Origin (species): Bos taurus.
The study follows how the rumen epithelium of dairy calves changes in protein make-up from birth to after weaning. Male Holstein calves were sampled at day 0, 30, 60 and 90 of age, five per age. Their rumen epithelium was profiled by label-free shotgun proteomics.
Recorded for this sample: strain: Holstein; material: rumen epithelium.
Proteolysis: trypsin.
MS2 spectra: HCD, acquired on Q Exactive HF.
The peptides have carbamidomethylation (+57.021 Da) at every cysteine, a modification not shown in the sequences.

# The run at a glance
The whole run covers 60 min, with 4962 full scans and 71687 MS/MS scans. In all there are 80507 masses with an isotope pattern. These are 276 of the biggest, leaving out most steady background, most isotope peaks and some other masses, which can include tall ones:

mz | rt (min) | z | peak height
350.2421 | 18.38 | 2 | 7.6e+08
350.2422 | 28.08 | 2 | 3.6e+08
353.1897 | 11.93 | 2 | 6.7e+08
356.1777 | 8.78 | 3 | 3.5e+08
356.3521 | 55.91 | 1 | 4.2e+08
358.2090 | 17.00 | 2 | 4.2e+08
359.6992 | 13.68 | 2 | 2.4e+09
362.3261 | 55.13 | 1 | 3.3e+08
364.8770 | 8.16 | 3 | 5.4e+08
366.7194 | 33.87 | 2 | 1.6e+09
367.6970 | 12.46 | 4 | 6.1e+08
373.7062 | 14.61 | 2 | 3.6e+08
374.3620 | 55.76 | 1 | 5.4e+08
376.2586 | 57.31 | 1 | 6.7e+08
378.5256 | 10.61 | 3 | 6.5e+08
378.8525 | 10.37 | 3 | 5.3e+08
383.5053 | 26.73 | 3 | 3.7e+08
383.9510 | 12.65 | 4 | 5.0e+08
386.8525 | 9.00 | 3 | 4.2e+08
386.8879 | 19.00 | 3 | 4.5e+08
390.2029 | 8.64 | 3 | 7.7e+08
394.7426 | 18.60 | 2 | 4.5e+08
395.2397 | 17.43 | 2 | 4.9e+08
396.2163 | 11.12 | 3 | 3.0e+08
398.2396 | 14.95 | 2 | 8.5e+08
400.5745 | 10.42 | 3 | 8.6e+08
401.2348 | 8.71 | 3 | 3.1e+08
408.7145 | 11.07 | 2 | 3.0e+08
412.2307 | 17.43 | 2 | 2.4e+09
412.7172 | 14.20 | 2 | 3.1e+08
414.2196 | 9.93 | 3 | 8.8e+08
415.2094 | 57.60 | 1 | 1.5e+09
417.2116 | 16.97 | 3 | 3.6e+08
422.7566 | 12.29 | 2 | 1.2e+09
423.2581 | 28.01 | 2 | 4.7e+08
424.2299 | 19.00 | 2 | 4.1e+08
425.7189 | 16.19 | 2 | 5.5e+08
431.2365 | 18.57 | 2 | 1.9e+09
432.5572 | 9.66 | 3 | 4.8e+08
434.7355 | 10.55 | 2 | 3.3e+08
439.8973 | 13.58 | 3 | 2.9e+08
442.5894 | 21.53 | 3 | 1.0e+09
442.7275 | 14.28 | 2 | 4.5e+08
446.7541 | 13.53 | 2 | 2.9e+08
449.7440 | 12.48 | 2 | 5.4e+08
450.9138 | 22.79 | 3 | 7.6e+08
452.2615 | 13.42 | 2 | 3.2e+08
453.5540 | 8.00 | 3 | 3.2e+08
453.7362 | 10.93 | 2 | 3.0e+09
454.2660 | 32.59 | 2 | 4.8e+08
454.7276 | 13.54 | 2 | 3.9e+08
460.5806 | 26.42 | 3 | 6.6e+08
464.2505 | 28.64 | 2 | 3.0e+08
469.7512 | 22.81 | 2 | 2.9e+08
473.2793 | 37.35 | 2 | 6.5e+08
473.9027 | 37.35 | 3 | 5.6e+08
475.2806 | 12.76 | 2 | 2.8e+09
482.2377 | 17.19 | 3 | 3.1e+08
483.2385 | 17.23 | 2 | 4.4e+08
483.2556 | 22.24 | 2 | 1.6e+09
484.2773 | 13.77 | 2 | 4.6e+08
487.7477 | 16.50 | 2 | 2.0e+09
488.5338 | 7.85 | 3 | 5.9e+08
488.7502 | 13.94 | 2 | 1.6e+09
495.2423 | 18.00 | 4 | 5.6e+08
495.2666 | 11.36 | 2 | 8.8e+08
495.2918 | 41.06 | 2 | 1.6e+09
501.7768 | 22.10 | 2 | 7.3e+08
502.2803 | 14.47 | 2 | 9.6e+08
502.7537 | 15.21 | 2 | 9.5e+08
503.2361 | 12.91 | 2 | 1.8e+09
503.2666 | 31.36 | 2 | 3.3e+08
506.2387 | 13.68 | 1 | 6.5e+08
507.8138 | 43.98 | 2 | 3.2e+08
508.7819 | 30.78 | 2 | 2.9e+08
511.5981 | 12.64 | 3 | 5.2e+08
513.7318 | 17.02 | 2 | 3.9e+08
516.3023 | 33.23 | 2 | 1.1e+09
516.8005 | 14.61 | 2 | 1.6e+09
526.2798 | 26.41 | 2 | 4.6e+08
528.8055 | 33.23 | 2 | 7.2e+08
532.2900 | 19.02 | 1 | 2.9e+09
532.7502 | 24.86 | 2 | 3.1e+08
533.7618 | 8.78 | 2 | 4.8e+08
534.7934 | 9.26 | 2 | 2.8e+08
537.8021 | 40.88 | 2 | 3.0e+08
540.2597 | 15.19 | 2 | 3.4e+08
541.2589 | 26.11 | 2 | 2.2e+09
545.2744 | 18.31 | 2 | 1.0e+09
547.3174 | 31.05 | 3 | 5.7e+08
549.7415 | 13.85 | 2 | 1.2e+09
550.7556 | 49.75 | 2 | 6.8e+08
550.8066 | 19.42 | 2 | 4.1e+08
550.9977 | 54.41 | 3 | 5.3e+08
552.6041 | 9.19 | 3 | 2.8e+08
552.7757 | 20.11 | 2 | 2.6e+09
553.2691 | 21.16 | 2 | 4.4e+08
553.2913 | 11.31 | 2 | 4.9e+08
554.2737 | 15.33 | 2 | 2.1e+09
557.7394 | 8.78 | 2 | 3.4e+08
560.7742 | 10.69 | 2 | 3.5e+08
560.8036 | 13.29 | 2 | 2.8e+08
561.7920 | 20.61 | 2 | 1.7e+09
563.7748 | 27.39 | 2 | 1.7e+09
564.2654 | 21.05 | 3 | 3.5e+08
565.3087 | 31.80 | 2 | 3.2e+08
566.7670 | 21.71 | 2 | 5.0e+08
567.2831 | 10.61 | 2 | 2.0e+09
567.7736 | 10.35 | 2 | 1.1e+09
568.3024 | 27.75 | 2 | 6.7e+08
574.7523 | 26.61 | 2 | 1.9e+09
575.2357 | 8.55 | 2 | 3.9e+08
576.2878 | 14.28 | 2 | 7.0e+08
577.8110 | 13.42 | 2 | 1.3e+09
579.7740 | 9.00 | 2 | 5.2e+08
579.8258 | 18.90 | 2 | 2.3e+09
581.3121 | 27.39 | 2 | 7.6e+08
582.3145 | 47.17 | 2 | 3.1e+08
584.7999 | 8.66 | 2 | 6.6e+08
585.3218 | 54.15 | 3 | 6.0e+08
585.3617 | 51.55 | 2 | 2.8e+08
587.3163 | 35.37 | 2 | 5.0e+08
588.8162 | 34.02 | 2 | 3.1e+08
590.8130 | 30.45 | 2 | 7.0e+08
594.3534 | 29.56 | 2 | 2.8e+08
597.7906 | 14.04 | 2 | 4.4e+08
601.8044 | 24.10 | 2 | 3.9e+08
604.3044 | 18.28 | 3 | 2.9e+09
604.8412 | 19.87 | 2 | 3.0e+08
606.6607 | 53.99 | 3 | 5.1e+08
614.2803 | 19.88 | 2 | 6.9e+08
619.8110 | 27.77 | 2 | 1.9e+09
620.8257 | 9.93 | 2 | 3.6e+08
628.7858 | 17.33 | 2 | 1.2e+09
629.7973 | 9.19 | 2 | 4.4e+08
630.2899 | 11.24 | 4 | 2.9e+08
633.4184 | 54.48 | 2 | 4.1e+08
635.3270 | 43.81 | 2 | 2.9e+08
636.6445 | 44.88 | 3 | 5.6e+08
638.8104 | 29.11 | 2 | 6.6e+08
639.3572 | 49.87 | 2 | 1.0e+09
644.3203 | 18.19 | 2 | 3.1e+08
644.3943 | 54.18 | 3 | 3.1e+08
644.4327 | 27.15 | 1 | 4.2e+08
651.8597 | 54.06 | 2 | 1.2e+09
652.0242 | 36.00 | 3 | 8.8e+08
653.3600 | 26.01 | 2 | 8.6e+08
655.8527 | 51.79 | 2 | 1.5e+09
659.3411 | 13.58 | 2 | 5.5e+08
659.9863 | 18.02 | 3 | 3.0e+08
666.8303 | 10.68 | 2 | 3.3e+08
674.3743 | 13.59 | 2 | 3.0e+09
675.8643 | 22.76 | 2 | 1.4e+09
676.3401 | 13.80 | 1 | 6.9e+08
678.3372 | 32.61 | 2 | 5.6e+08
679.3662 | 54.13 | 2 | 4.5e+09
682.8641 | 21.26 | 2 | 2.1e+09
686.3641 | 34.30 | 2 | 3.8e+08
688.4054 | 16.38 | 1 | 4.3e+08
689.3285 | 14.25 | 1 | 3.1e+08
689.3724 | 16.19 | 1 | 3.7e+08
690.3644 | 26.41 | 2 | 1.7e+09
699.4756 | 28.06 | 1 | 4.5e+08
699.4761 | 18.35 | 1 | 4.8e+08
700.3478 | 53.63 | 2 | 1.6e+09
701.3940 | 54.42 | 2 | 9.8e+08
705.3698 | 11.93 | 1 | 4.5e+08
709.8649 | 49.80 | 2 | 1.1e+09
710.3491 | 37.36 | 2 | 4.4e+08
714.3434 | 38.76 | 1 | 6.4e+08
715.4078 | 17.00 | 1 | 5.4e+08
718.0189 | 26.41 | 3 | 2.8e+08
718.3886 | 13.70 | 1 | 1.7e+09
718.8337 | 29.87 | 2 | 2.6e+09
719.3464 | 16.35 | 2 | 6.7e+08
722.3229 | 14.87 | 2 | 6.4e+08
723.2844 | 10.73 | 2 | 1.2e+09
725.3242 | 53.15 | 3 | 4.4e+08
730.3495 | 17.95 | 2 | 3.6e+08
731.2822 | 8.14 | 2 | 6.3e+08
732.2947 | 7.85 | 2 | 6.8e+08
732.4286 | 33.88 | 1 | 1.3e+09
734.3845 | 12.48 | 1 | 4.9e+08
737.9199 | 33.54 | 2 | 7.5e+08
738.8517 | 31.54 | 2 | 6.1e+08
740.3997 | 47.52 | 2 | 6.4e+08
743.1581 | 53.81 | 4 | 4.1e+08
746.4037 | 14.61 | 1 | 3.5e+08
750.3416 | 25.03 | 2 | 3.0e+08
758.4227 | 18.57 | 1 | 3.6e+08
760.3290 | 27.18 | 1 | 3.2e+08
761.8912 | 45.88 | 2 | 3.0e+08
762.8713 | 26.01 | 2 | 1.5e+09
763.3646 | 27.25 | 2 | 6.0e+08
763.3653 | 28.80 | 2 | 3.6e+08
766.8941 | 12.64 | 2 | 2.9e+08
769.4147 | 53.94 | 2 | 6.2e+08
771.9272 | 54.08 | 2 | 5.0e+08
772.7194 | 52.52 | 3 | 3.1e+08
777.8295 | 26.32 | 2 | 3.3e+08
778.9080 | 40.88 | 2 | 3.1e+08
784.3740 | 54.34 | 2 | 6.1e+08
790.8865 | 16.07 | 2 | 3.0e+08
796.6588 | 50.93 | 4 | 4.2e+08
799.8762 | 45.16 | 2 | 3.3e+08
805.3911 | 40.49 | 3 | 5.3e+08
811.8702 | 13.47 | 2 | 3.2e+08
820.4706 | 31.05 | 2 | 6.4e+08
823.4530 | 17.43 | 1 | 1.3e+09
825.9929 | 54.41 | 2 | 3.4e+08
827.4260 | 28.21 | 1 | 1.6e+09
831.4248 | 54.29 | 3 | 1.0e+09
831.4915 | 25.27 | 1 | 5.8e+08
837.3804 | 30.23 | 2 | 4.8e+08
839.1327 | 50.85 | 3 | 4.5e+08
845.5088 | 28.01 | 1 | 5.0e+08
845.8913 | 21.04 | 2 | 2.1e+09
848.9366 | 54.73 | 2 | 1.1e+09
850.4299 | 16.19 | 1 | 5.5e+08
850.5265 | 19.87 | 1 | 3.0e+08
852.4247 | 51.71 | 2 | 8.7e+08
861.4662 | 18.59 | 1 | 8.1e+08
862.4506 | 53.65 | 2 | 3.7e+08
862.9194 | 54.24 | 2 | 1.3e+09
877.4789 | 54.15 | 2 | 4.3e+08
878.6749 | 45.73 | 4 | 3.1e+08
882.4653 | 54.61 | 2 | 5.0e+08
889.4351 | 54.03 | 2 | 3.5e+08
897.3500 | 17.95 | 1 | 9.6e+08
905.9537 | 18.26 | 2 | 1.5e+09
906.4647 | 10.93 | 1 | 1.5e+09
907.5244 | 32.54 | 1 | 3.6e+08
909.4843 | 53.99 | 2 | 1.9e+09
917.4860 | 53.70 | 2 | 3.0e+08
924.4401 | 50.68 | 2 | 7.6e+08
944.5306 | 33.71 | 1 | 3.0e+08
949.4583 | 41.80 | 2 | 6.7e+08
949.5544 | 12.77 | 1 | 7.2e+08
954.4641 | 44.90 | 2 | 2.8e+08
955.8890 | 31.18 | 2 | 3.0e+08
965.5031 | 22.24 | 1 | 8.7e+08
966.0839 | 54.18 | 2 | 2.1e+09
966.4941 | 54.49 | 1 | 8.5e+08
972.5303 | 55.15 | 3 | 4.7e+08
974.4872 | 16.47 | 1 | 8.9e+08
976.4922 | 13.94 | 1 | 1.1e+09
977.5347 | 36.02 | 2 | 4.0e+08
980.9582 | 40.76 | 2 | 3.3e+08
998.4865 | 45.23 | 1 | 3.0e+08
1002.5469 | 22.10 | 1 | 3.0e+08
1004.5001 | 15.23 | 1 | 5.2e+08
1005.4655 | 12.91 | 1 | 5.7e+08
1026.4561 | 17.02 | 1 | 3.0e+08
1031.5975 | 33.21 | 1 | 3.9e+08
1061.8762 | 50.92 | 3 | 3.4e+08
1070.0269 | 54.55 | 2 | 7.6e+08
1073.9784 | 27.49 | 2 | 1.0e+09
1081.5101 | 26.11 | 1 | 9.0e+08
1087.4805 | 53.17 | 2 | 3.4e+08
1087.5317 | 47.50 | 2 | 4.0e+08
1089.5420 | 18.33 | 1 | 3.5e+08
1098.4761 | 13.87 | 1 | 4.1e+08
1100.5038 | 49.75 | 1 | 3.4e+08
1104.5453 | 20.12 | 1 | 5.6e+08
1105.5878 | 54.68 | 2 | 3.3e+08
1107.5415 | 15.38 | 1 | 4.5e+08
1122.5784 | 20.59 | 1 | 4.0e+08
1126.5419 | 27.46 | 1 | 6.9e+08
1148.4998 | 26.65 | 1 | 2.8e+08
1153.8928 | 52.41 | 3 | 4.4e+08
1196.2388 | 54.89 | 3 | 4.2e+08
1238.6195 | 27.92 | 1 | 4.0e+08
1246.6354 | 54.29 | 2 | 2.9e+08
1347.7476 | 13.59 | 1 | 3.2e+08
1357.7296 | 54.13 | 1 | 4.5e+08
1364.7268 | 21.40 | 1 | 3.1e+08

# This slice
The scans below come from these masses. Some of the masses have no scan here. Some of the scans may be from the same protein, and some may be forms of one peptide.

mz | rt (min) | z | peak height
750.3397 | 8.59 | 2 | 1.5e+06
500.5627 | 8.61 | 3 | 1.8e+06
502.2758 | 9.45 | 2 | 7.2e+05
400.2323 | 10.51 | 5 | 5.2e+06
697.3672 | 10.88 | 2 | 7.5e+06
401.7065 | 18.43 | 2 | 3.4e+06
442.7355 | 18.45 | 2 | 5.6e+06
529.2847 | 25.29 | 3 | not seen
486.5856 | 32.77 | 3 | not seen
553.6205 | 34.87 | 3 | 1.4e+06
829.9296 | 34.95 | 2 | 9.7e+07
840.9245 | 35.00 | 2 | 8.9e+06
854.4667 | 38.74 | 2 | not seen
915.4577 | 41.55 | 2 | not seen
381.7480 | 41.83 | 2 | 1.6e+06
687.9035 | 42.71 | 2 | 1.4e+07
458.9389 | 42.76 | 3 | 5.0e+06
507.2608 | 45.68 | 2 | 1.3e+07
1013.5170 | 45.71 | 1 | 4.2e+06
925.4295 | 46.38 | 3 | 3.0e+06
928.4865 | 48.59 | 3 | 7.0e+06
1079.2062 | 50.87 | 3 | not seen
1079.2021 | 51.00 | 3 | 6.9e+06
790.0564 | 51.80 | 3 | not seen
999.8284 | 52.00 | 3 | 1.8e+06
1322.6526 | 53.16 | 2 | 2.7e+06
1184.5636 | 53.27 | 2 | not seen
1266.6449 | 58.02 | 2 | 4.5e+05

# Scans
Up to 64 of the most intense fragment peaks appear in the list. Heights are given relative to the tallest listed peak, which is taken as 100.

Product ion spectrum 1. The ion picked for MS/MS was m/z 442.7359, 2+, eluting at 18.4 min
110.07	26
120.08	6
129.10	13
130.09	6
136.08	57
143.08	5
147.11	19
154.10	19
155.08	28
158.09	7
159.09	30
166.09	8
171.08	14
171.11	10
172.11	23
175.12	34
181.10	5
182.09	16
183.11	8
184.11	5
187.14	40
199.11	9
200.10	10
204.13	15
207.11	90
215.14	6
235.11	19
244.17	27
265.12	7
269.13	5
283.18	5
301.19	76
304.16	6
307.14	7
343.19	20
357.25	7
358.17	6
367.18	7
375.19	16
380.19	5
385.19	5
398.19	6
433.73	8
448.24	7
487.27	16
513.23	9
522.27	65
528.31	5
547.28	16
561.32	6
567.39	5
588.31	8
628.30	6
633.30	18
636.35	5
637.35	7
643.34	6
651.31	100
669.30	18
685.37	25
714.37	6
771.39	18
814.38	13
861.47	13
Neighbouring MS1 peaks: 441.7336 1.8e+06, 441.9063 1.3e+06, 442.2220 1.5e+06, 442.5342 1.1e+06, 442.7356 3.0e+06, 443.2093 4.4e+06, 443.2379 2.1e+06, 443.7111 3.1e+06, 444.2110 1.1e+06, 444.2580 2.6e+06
Ions assigned:
y1: 147.11
y2: 204.13
y3: 301.19
y4: 487.27
y5: 588.31
y6: 685.37
y6²⁺: 343.19
b2: 200.10
y1-H2O: 129.10
y1-NH3: 130.09
y3-H2O: 283.18
b2-H2O: 182.09
b4-H2O: 380.19
a2: 172.11
parent-H2O²⁺: 433.73
internal PTW-H2O: 367.18
internal PTW: 385.19
immonium W: 159.09
First choice: QAPTWPGK
Confidence: almost certain
Alternative assignments: none in contention
Source protein: LOR protein (LORICRIN, Q17QL6)

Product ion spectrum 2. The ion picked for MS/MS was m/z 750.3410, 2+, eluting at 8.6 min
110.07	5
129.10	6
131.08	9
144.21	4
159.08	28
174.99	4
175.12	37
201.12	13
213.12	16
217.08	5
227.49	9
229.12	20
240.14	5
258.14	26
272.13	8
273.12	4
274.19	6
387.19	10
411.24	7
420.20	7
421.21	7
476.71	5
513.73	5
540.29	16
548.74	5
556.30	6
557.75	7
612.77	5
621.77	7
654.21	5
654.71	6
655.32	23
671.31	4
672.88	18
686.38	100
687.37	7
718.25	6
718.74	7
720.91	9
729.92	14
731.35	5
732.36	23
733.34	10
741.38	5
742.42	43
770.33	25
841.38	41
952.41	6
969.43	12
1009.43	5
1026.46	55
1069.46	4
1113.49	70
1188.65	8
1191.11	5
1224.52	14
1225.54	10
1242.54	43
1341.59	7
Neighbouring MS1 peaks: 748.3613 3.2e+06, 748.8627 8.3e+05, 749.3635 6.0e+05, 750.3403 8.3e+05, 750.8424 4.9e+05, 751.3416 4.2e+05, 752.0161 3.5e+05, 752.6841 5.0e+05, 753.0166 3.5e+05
Ions assigned:
y1: 175.12
y2: 274.19
y3: 411.24
y4: 540.29
y5: 655.32
y6: 770.33
y7: 841.38
y8: 969.43
y9: 1026.46
y9²⁺: 513.73
y10: 1113.49
y11: 1242.54
y11²⁺: 621.77
y12: 1341.59
y12²⁺: 671.31
b2: 159.08
b3: 258.14
b4: 387.19
y8-NH3: 952.41
y8-NH3²⁺: 476.71
y9-NH3: 1009.43
y10-NH3²⁺: 548.74
y11-H2O: 1224.52
y11-H2O²⁺: 612.77
b3-H2O: 240.14
a2: 131.08
internal VE-CO: 201.12
internal ES: 217.08
internal VE: 229.12
internal SGQ: 273.12
immonium H: 110.07
First choice: SAVESGQADDEHVR
Confidence: almost certain
Alternative assignments: none in contention
Source protein: Polypyrimidine tract-binding protein 3 (LOC534155, A0AAA9T1Y3)

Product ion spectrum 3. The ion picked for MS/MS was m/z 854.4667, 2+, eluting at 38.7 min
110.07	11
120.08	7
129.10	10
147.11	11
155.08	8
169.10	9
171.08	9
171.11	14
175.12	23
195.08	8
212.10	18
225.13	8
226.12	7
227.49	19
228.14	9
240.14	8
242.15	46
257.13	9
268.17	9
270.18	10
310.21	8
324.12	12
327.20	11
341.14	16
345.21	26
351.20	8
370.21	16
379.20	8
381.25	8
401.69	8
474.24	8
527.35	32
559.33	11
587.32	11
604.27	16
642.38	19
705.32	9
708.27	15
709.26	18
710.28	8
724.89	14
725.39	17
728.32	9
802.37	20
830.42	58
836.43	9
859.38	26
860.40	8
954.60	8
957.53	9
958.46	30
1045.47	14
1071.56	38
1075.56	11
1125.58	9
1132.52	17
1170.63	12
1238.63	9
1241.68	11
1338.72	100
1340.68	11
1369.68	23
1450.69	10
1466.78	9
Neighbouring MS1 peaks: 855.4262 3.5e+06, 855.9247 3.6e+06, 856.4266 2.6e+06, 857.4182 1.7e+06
Ions assigned:
y1: 175.12
y7: 830.42
y9: 1071.56
y10: 1170.63
y11: 1241.68
y12: 1338.72
y13: 1466.78
b2: 242.15
b3: 370.21
y13-H2O²⁺: 724.89
y13-NH3²⁺: 725.39
b2-NH3: 225.13
internal PAV: 268.17
internal PAVL: 381.25
First choice: LQQPAVLQPLTSCPR
Confidence: almost certain
Alternative assignments: none in contention
Source protein: Geranylgeranyl transferase type-2 subunit alpha (RABGGTA, Q5EA80)

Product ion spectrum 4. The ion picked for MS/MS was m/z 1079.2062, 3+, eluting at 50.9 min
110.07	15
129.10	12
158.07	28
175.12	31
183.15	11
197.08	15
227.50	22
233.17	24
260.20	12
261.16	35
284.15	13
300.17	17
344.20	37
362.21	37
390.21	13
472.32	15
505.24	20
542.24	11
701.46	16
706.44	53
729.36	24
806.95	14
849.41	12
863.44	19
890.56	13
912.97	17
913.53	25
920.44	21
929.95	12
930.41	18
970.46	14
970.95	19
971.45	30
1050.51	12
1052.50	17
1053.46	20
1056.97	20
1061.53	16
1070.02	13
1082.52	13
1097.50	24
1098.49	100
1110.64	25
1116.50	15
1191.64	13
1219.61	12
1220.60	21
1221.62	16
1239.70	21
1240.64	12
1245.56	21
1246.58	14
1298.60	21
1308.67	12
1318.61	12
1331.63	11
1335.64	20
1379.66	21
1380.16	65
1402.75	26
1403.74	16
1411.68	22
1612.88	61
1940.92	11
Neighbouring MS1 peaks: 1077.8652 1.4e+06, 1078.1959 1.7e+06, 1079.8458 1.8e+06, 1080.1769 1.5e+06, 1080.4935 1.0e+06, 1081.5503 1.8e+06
Ions assigned:
y1: 175.12
y3: 390.21
y4: 505.24
y7: 930.41
y9: 1098.49
y11: 1298.60
y12: 1411.68
b16²⁺: 863.44
b17²⁺: 912.97
b24²⁺: 1308.67
immonium H: 110.07
First choice: MKEIAEAYLGHPVTNAVITVPAYFN(+0.98)DSQR
Confidence: highly likely
Alternative assignments: none in contention
Source protein: Heat shock 70 kDa protein 1A (HSPA1A, Q27975) (or a close relative)

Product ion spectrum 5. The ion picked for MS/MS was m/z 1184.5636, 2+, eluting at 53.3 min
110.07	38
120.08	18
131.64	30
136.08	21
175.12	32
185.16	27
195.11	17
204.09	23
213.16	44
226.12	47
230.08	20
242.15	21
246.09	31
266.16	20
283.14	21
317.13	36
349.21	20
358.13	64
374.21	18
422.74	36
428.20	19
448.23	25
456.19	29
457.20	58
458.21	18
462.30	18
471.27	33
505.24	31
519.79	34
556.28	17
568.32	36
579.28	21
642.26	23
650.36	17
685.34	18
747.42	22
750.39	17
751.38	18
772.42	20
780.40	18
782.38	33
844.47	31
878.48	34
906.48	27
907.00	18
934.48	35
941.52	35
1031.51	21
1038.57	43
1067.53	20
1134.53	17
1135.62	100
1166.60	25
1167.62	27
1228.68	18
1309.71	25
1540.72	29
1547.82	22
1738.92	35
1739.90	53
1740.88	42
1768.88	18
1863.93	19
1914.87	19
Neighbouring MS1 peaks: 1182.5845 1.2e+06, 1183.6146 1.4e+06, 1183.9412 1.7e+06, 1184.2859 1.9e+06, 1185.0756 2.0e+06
Ions assigned:
y7: 772.42
y9: 1031.51
y14: 1540.72
b2: 246.09
b3: 317.13
y17-H2O: 1863.93
immonium H: 110.07
immonium F: 120.08
immonium Y: 136.08
First choice: NMAIGIDLGTTYSCVGVFQHGK
Confidence: about even
Alternative assignments: none in contention
Source protein: Heat shock 70 kDa protein 1A (HSPA1A, Q27975), if the peptide is right

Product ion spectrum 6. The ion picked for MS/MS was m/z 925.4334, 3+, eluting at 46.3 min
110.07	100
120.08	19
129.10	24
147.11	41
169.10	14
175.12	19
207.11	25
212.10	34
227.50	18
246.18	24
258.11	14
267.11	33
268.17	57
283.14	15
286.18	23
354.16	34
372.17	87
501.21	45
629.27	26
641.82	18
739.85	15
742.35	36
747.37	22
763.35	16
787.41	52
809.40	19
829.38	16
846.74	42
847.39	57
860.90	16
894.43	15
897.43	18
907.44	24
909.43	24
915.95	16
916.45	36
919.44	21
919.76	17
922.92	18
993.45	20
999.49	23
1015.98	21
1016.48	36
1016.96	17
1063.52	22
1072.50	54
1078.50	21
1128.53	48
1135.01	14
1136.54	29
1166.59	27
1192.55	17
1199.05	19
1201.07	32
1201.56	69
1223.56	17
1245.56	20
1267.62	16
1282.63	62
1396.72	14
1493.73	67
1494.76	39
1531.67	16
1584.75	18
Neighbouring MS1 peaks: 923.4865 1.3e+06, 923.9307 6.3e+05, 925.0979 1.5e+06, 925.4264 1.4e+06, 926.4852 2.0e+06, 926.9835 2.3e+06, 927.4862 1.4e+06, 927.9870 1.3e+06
Ions assigned: -
First choice: no peptide assigned

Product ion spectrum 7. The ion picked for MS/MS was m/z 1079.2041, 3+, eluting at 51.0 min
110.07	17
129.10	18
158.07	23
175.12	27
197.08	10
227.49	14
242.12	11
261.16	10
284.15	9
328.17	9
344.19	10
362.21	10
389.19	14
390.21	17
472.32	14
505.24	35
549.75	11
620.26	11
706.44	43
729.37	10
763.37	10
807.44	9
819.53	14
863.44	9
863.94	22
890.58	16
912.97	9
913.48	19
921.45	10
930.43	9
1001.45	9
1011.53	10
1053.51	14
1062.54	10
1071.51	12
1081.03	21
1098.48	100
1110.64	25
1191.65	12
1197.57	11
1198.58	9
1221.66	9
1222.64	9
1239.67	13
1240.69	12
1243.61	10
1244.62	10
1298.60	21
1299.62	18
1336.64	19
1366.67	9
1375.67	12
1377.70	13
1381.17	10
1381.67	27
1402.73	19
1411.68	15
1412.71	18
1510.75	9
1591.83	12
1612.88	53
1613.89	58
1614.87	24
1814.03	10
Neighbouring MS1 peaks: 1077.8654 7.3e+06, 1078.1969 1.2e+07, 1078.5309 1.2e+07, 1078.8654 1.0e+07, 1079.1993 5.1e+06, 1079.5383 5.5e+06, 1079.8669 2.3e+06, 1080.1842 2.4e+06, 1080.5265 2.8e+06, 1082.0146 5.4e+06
The same precursor as scan 4 and at about the same time. Shared peaks include scan 4's b16²⁺, b17²⁺, y1, y3, y4, y9, y11 and y12.
Ions assigned:
y1: 175.12
y3: 390.21
y4: 505.24
y5: 620.26
y8: 1001.45
y9: 1098.48
y9²⁺: 549.75
y10: 1197.57
y11: 1298.60
y12: 1411.68
y13: 1510.75
b3: 389.19
b11: 1243.61
b16²⁺: 863.44
b17²⁺: 912.97
b19-NH3²⁺: 1011.53
immonium H: 110.07
b17²⁺ 13C: 913.48
b11 13C: 1244.62
First choice: MKEIAEAYLGHPVTNAVITVPAYFN(+0.98)DSQR
Confidence: highly likely
Alternative assignments: none in contention
Source protein: Heat shock 70 kDa protein 1A (HSPA1A, Q27975) (or a close relative)

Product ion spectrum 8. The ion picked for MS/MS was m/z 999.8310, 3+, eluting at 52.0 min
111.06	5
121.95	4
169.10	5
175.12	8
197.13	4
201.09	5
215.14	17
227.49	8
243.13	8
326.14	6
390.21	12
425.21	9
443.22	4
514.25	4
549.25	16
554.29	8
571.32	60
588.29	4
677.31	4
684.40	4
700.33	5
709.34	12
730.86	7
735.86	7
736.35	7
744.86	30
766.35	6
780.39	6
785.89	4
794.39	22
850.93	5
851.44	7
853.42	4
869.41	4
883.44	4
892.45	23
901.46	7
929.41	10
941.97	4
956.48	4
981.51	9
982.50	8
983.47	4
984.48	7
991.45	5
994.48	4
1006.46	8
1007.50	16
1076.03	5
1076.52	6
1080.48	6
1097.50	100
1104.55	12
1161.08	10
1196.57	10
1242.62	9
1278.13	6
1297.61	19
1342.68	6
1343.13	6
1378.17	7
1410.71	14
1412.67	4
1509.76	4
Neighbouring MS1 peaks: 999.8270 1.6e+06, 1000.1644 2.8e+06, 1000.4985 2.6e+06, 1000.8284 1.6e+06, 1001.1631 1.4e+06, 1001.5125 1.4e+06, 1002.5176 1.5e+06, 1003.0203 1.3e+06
Ions assigned: -
First choice: none found

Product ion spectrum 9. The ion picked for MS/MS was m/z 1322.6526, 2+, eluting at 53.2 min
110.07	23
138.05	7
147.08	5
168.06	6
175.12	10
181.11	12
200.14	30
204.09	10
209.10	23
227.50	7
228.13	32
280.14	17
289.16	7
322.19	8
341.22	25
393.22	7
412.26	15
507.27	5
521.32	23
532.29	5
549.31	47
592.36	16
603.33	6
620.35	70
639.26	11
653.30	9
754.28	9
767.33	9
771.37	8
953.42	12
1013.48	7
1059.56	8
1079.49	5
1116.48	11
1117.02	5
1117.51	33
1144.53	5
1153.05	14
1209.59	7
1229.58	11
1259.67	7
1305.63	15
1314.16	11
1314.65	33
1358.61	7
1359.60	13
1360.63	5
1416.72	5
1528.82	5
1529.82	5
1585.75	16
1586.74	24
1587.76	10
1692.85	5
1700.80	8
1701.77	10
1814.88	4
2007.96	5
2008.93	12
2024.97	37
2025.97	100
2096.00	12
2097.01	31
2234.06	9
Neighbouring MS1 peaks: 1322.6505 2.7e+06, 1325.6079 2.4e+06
Ions assigned:
y1: 175.12
y2: 289.16
y5: 653.30
y6: 767.33
y7: 953.42
y8: 1116.48
y9: 1229.58
y10: 1358.61
y12: 1585.75
y16: 2024.97
y17: 2096.00
y18²⁺: 1117.02
b2: 228.13
b3: 341.22
b4: 412.26
b5: 549.31
b6: 620.35
b10: 1059.56
b14: 1528.82
b5-NH3: 532.29
b6-NH3: 603.33
a2: 200.14
a5: 521.32
a6: 592.36
parent-NH3²⁺: 1314.16
internal AH-CO: 181.11
internal AH: 209.10
internal AHA: 280.14
internal IAH: 322.19
internal IAHA: 393.22
immonium H: 110.07
parent-NH3²⁺ 13C: 1314.65
b14 13C: 1529.82
y12 13C: 1586.74
First choice: NIIAHAPNLDNIELYWNSYNNR
Confidence: almost certain
Alternative assignments: none in contention
Source protein: Protein NDRG2 (NDRG2, Q3ZBA8)

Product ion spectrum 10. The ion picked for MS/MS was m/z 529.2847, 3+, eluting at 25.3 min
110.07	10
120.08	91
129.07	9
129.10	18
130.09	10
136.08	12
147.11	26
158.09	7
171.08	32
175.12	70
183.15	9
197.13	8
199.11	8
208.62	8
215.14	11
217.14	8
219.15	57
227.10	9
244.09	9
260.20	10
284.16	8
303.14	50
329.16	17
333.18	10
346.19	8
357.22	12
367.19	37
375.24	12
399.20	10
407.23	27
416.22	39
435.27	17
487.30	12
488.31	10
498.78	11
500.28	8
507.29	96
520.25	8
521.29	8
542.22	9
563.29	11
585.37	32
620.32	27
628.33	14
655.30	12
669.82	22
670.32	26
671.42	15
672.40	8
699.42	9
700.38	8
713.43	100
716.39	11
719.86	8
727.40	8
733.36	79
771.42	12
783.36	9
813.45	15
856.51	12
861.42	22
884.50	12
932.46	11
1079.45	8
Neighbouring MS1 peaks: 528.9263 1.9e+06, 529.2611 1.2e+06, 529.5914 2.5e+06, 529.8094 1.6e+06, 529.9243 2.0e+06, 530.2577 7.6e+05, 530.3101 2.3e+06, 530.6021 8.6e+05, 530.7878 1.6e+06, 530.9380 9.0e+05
Ions assigned:
y1: 175.12
y3: 375.24
y4: 488.31
y5: 585.37
y6: 699.42
b4: 500.28
b5: 628.33
b6: 727.40
y1-NH3: 158.09
y3-H2O: 357.22
First choice: KELEQVCNPIISR
Confidence: highly likely
Alternative assignments: none in contention
Source protein: Heat shock 70 kDa protein 1A (HSPA1A, Q27975) (or a close relative)

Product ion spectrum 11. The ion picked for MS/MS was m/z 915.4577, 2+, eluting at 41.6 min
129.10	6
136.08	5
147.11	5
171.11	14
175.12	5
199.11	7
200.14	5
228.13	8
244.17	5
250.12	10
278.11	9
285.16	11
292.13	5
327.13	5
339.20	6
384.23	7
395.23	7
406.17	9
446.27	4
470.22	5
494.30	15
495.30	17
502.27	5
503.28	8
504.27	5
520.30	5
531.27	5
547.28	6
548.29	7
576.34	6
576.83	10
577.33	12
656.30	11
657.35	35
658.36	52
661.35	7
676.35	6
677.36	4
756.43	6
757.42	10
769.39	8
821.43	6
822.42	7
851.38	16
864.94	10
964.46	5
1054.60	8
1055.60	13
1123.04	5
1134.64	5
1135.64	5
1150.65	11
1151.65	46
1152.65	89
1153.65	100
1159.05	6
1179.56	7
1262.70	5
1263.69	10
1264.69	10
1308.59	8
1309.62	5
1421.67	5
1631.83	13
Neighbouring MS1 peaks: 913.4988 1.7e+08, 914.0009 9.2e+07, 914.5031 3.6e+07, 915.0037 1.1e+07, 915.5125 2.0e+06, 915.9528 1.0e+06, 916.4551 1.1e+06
Ions assigned:
y1: 175.12
y6: 851.38
y7: 964.46
y9: 1179.56
y10: 1308.59
y11: 1421.67
y13: 1631.83
y14²⁺: 864.94
b2: 199.11
a2: 171.11
immonium Y: 136.08
First choice: TPPLLENTLPQCYQR
Confidence: highly likely
Alternative assignments: none in contention
Source protein: Zinc transporter 7 (SLC30A7, A4IFD7)

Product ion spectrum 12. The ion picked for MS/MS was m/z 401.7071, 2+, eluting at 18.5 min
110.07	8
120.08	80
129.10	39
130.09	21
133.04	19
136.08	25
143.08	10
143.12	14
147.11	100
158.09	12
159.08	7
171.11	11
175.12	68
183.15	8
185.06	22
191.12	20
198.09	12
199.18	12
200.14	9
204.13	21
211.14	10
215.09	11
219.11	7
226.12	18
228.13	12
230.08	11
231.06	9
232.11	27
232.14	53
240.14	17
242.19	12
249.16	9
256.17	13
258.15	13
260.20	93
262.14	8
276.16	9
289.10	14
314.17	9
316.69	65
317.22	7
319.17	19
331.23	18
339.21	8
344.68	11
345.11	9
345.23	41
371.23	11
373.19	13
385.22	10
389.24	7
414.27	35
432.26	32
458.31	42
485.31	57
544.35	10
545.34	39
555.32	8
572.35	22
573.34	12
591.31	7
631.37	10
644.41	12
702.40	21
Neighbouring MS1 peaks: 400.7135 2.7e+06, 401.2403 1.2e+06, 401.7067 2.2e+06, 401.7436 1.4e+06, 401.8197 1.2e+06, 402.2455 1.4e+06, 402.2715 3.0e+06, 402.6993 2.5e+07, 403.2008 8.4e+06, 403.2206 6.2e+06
Ions assigned:
y1: 175.12
y2: 232.14
y3: 345.23
y4: 458.31
y5: 572.35
b2: 231.06
b3: 345.11
y1-NH3: 158.09
y5-NH3: 555.32
First choice: DN(+0.98)NLLGR
Confidence: more likely than not
Alternative assignments: DNN(+0.98)LLGR (less likely)
These differ only in where the modification sits.
Source protein: Heat shock 70 kDa protein 1A (HSPA1A, Q27975) (or a close relative)

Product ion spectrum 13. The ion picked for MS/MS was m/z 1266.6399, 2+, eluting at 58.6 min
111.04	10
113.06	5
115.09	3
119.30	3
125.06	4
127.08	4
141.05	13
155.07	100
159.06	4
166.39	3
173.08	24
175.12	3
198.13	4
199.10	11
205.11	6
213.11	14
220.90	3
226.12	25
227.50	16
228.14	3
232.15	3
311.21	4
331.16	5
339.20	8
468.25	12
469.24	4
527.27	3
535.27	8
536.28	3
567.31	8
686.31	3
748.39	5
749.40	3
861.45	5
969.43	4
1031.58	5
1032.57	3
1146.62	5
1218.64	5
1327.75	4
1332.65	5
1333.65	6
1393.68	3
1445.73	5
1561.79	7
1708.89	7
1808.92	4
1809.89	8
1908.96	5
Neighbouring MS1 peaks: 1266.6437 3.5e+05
Ions assigned:
y1: 175.12
y10: 1032.57
y12: 1218.64
y13: 1333.65
y15: 1561.79
y17: 1809.89
y18: 1908.96
First choice: GVPQIEVTFDIDAN(+0.98)GILSVTATDR
Confidence: about even
Alternative assignments: none in contention
Source protein: a variant or close relative of Heat shock 70 kDa protein 1A (HSPA1A, Q27975), if the peptide is right

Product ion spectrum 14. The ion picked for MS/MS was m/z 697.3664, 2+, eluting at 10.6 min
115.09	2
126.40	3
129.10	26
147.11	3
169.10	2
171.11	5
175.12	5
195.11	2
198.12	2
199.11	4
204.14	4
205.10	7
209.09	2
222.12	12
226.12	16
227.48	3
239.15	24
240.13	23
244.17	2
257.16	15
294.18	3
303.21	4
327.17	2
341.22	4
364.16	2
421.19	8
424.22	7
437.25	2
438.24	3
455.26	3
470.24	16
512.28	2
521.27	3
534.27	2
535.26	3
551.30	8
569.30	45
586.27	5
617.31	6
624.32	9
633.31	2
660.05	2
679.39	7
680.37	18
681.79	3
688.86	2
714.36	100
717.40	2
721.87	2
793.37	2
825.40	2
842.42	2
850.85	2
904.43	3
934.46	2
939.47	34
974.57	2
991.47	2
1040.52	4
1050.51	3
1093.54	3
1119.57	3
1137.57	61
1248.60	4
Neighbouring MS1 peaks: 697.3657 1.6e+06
Ions assigned:
y1: 147.11
y2: 204.14
y3: 364.16
y4: 421.19
y6: 617.31
y7: 714.36
y8: 842.42
y9: 939.47
y9²⁺: 470.24
y10: 1040.52
y11: 1137.57
b2: 257.16
b4: 455.26
b6: 680.37
b12²⁺: 624.32
y1-H2O: 129.10
y8-NH3: 825.40
y11-H2O: 1119.57
y12-NH3: 1248.60
b2-H2O: 239.15
b2-NH3: 240.13
b4-H2O: 437.25
b4-NH3: 438.24
parent-NH3²⁺: 688.86
internal PT-CO: 171.11
internal PP: 195.11
internal QP-CO: 198.12
internal PT: 199.11
internal QP: 226.12
internal PPV: 294.18
internal QPT: 327.17
internal QPTP: 424.22
internal PTPQP: 521.27
First choice: KQPTPQPPVGCGK
Confidence: almost certain
Alternative assignments: none in contention
Source protein: LOR protein (LORICRIN, Q17QL6)

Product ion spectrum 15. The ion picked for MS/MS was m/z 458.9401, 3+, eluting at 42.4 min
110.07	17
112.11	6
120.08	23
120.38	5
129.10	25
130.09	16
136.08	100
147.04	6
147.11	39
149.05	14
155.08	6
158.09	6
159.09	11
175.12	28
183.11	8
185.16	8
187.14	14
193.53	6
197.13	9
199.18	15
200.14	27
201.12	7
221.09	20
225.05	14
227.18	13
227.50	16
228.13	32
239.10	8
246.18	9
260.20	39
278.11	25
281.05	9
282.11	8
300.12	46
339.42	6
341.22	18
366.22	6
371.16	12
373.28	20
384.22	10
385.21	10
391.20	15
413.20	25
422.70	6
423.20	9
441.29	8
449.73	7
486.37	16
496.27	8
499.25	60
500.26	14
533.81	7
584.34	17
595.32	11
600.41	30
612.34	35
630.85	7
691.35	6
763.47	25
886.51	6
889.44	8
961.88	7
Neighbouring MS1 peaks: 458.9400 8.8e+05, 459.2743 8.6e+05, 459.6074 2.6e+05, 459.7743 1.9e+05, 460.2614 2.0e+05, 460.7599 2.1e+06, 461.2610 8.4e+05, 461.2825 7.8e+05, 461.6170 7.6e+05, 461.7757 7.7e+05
Ions assigned:
y1: 147.11
y2: 260.20
y3: 373.28
y3²⁺: 187.14
y4: 486.37
y5: 600.41
y6: 763.47
b2: 200.14
b4: 384.22
b5: 499.25
b6: 612.34
b8: 889.44
y1-H2O: 129.10
y1-NH3: 130.09
b2-NH3: 183.11
b4-H2O: 366.22
b6-NH3: 595.32
a6: 584.34
internal II-CO: 199.18
internal II: 227.18
internal NI: 228.13
internal YN: 278.11
internal PSD-H2O: 282.11
internal PSD: 300.12
internal NII: 341.22
internal APSD: 371.16
internal LYN: 391.20
internal PSDL: 413.20
immonium Y: 136.08
First choice: KAPSDLYNIILK
Confidence: almost certain
Alternative assignments: none in contention
Source protein: Calpain-1 catalytic subunit (CAPN1, Q27970)

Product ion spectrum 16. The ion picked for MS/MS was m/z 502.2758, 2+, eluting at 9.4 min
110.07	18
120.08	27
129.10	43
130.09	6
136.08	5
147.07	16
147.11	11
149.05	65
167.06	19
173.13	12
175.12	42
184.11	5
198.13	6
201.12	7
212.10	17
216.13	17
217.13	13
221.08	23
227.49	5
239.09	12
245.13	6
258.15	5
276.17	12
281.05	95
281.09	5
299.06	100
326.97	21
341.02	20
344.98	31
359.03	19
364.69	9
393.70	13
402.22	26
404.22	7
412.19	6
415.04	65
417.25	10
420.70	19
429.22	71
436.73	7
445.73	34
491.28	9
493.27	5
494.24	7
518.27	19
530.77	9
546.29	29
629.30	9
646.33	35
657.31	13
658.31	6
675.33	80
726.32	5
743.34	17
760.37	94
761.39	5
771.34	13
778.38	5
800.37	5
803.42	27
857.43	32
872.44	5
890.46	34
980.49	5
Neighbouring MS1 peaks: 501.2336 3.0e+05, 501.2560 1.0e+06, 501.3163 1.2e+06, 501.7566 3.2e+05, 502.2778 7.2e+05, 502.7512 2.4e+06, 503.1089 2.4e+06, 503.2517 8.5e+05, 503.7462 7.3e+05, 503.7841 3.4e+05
Ions assigned:
y1: 175.12
y3: 417.25
y4: 546.29
y5: 675.33
y6: 803.42
y6²⁺: 402.22
y7: 890.46
y7²⁺: 445.73
b2: 201.12
y5-NH3: 658.31
y6-NH3²⁺: 393.70
y7-H2O: 872.44
y7-H2O²⁺: 436.73
a2: 173.13
parent-H2O²⁺: 493.27
First choice: LSKEEIER
Confidence: almost certain
Alternative assignments: none in contention
Source protein: Heat shock 70 kDa protein 1A (HSPA1A, Q27975) (or a close relative)
Looks chimeric with: FPNQNQTR, charge 2, m/z 502.75; its peaks: y2 276.17, y3 404.22, y4 518.27, y5 646.33, y6 760.37, y7 857.43

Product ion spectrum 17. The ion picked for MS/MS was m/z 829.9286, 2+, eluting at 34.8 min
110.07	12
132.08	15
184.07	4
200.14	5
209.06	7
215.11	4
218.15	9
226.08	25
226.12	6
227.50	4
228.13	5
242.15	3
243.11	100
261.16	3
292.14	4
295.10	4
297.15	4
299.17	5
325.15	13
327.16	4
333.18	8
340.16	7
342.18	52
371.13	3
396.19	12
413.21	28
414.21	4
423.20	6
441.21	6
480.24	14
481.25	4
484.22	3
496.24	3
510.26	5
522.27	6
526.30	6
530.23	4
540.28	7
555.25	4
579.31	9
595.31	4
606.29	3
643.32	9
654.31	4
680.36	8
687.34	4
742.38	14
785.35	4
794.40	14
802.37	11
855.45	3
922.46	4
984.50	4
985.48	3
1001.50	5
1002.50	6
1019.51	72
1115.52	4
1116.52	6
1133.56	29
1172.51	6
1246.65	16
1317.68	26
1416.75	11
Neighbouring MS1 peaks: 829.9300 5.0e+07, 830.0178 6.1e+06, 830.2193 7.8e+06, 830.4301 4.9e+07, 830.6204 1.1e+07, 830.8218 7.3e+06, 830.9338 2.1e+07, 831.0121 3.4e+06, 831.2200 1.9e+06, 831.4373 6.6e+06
Ions assigned:
y2: 218.15
y3: 333.18
y4: 480.24
y5: 579.31
y6: 680.36
y7: 794.40
y8: 922.46
y9: 1019.51
y9²⁺: 510.26
y10: 1133.56
y11: 1246.65
y12: 1317.68
y13: 1416.75
b2: 243.11
b3: 342.18
b4: 413.21
b5: 526.30
y2-H2O: 200.14
y9-H2O: 1001.50
y9-NH3: 1002.50
y10-NH3: 1116.52
b2-NH3: 226.08
b3-NH3: 325.15
b4-NH3: 396.19
a2: 215.11
internal PQ: 226.12
internal QV: 228.13
internal NPQ: 340.16
internal PQNT: 441.21
internal PQNTV: 540.28
First choice: NQVALNPQNTVFDAK
Confidence: almost certain
Alternative assignments: none in contention
Source protein: Heat shock 70 kDa protein 1A (HSPA1A, Q27975) (or a close relative)

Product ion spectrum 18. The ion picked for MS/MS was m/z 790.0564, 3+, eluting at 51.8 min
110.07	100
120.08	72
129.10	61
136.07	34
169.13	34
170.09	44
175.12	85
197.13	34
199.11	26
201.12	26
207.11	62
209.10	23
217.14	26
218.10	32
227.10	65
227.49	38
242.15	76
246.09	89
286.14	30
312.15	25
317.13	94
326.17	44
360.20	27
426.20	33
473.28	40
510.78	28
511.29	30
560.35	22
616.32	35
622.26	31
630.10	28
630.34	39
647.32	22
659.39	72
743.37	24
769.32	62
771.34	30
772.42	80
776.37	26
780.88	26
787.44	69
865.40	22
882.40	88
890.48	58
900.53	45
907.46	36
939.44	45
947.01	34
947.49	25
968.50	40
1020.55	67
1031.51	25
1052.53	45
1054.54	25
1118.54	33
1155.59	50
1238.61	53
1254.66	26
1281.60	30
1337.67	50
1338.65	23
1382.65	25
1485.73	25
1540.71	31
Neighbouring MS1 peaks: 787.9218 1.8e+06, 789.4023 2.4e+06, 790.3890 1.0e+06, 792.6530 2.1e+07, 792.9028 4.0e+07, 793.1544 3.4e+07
Ions assigned:
y5: 616.32
y7: 772.42
y9: 1031.51
y10: 1118.54
y11: 1281.60
y12: 1382.65
y14: 1540.71
b2: 246.09
b3: 317.13
b13: 1337.67
y1-H2O: 129.10
b10-H2O: 968.50
a2: 218.10
internal AIG: 242.15
internal GID: 286.14
immonium H: 110.07
immonium F: 120.08
immonium Y: 136.07
First choice: NMAIGIDLGTTYSCVGVFQHGK
Confidence: highly likely
Alternative assignments: none in contention
Source protein: Heat shock 70 kDa protein 1A (HSPA1A, Q27975)
Looks chimeric with: AHSNPDFLPVDNCLQSVLGQR, charge 3, m/z 789.72; its peaks: y1 175.12, b2 209.10, y3 360.20, y4 473.28, b6 622.26, y6 659.39, y7 787.44, y8 900.53

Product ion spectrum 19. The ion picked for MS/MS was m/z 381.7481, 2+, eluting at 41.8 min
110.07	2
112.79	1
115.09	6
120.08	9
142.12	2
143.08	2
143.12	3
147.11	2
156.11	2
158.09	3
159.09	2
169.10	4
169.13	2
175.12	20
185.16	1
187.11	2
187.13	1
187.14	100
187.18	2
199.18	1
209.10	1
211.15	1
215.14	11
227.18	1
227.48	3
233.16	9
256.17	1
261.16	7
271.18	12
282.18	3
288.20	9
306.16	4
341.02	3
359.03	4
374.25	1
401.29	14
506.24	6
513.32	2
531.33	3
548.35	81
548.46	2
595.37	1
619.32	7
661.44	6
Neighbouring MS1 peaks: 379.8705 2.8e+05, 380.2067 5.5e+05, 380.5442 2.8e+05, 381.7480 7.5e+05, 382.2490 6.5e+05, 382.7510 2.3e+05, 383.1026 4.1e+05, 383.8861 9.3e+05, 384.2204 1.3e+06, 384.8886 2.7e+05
Ions assigned: -
First choice: no confident match

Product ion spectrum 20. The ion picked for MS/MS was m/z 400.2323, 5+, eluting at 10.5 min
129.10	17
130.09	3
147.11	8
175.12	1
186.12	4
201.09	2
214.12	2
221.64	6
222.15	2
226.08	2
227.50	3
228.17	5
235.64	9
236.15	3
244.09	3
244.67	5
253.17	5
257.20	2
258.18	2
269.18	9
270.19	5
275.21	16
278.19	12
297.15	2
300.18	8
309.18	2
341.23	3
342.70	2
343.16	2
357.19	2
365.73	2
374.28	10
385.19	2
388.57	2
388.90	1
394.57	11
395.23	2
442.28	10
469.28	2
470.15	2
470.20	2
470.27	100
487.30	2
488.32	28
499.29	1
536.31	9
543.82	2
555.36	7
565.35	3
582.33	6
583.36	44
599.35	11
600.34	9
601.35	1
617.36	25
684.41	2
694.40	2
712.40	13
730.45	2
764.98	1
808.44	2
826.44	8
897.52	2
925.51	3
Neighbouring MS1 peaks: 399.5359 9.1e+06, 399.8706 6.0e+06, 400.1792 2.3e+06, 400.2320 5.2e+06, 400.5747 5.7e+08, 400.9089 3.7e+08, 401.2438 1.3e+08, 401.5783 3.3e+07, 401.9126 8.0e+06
Ions assigned: -
First choice: unassigned
Some peaks fit a peptide that may have been co-isolated: LRAEIENVKK, charge 3, m/z 400.57; its peaks: y1 147.11, b2 270.19, y2 275.21, b3 341.23, y3 374.28, b4 470.27, y4 488.32, b5 583.36, y5 617.36, b6 712.40, b7 826.44, b8 925.51

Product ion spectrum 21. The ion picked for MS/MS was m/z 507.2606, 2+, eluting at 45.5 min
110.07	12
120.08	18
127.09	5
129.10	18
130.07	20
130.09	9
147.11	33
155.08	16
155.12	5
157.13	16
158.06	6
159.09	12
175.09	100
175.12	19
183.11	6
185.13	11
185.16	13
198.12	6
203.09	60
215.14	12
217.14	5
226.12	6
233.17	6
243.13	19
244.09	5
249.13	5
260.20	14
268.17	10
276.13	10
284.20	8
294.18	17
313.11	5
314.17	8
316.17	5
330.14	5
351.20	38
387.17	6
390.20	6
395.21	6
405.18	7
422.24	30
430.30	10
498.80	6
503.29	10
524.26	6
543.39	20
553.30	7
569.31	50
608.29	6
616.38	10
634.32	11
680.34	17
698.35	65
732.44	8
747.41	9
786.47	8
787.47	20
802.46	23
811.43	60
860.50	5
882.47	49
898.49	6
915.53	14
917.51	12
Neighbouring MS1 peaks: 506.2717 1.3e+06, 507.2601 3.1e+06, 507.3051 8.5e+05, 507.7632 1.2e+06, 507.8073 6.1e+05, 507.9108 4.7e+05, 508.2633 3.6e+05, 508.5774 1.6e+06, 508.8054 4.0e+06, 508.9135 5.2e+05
Ions assigned:
y1: 147.11
y2: 294.18
y3: 351.20
y4: 422.24
y5: 569.31
y6: 698.35
y7: 811.43
y8: 882.47
b2: 203.09
b3: 316.17
y1-H2O: 129.10
y1-NH3: 130.09
y6-H2O: 680.34
a2: 175.09
internal AI-CO: 157.13
internal AI: 185.13
internal IE-CO: 215.14
internal IE: 243.13
internal FAG: 276.13
internal AIE: 314.17
internal IEF: 390.20
internal EFAG: 405.18
immonium F: 120.08
First choice: MAIEFAGFK
Confidence: almost certain
Alternative assignments: none in contention
Source protein: Calpain-1 catalytic subunit (CAPN1, Q27970)

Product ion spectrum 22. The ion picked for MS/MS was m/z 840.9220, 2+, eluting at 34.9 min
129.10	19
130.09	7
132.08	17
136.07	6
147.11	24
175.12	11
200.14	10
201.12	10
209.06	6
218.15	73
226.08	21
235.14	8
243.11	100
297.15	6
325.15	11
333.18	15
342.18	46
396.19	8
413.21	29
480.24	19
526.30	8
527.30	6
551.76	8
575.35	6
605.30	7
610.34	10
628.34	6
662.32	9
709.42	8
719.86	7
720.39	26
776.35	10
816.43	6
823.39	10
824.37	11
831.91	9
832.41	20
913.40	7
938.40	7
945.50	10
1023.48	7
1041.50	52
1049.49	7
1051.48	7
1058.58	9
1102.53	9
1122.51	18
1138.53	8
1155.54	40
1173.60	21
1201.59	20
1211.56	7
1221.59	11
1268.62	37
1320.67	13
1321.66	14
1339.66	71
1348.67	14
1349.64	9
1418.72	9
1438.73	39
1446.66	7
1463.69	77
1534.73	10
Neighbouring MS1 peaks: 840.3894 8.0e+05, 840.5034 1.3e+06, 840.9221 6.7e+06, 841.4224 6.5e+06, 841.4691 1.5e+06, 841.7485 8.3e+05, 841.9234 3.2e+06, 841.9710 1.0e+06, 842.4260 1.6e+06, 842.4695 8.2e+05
Ions assigned: -
First choice: none found

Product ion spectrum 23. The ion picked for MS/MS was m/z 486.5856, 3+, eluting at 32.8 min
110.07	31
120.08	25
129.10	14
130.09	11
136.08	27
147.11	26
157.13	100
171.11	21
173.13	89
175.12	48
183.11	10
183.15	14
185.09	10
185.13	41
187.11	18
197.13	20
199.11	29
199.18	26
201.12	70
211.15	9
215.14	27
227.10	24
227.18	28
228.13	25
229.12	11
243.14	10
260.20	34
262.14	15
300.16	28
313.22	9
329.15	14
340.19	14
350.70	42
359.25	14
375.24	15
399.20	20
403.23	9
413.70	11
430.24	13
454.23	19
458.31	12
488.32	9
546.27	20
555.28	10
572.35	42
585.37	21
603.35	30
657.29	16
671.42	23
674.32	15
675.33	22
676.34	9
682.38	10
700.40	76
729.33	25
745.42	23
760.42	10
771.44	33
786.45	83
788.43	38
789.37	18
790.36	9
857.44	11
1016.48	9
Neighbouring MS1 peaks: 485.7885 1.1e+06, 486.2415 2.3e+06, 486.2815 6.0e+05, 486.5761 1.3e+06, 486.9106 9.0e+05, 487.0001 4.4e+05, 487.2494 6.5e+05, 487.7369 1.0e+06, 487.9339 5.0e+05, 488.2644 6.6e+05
Compared with scan 10, this peptide measures about 128.10 Da lighter. Recurring here: that scan's y1, y3, y4 and y5.
Ions assigned:
y1: 175.12
y3: 375.24
y4: 488.32
y5: 585.37
b2: 243.14
y6-NH3: 682.38
a2: 215.14
First choice: ELEQVCNPIISR
Confidence: highly likely
Alternative assignments: none in contention
Source protein: Heat shock 70 kDa protein 1A (HSPA1A, Q27975) (or a close relative)
Looks chimeric with: ALDVNVALR, charge 2, m/z 485.79; its peaks: b2 185.13, b3 300.16, y4 458.31, y5 572.35, y6 671.42, y7 786.45

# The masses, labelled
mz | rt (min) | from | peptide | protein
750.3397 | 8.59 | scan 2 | SAVESGQADDEHVR | Polypyrimidine tract-binding protein 3 (A0AAA9T1Y3)
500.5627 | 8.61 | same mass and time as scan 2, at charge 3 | SAVESGQADDEHVR | Polypyrimidine tract-binding protein 3 (A0AAA9T1Y3)
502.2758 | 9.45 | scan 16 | LSKEEIER | HSPA1A (or a close relative)
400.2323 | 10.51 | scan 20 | no label | -
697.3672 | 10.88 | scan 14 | KQPTPQPPVGCGK | LORICRIN
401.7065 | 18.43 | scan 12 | DN(+0.98)NLLGR (site uncertain) | HSPA1A (or a close relative)
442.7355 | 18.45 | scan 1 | QAPTWPGK | LORICRIN
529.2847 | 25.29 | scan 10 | KELEQVCNPIISR | HSPA1A (or a close relative)
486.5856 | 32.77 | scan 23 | ELEQVCNPIISR | HSPA1A (or a close relative)
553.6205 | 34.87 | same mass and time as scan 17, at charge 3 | NQVALNPQNTVFDAK | HSPA1A (or a close relative)
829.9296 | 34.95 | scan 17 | NQVALNPQNTVFDAK | HSPA1A (or a close relative)
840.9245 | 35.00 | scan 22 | no label | -
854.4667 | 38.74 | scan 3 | LQQPAVLQPLTSCPR | RABGGTA
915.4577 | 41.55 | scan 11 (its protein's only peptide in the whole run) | TPPLLENTLPQCYQR | SLC30A7 (rests on one peptide)
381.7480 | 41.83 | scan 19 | no label | -
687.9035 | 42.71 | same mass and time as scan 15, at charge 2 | KAPSDLYNIILK | CAPN1
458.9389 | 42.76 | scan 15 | KAPSDLYNIILK | CAPN1
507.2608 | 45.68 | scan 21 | MAIEFAGFK | CAPN1
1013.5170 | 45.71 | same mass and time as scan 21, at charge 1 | MAIEFAGFK | CAPN1
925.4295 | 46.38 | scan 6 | no label | -
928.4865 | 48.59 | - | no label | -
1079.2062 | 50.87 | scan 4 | MKEIAEAYLGHPVTNAVITVPAYFN(+0.98)DSQR | HSPA1A (or a close relative)
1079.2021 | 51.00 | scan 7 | MKEIAEAYLGHPVTNAVITVPAYFN(+0.98)DSQR | HSPA1A (or a close relative)
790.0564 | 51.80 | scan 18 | NMAIGIDLGTTYSCVGVFQHGK | HSPA1A
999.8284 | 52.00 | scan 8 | no label | -
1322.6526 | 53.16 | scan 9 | NIIAHAPNLDNIELYWNSYNNR | NDRG2
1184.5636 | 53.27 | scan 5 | NMAIGIDLGTTYSCVGVFQHGK (uncertain) | HSPA1A, if the peptide is right
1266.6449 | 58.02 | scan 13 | GVPQIEVTFDIDAN(+0.98)GILSVTATDR (only a guess) | a variant or close relative of HSPA1A, if the peptide is right

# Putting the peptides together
- Scans 1 and 14: 2 peptides of LOR protein (LORICRIN, Q17QL6). These scans cover residues 6-18 and 353-360 of its 360 residues.
- Scans 4, 7, 10, 12, 16, 17, 18 and 23: 7 peptides of Heat shock 70 kDa protein 1A (HSPA1A, Q27975). These scans cover residues 4-25, 57-71, 127-155, 452-458, 510-517 and 597-609 of its 641 residues. 6 of the peptides could also come from a close relative. Scans 5 and 13 may belong here too.
- Scans 15 and 21: 2 peptides of Calpain-1 catalytic subunit (CAPN1, Q27970). These scans cover residues 229-240 and 644-652 of its 716 residues.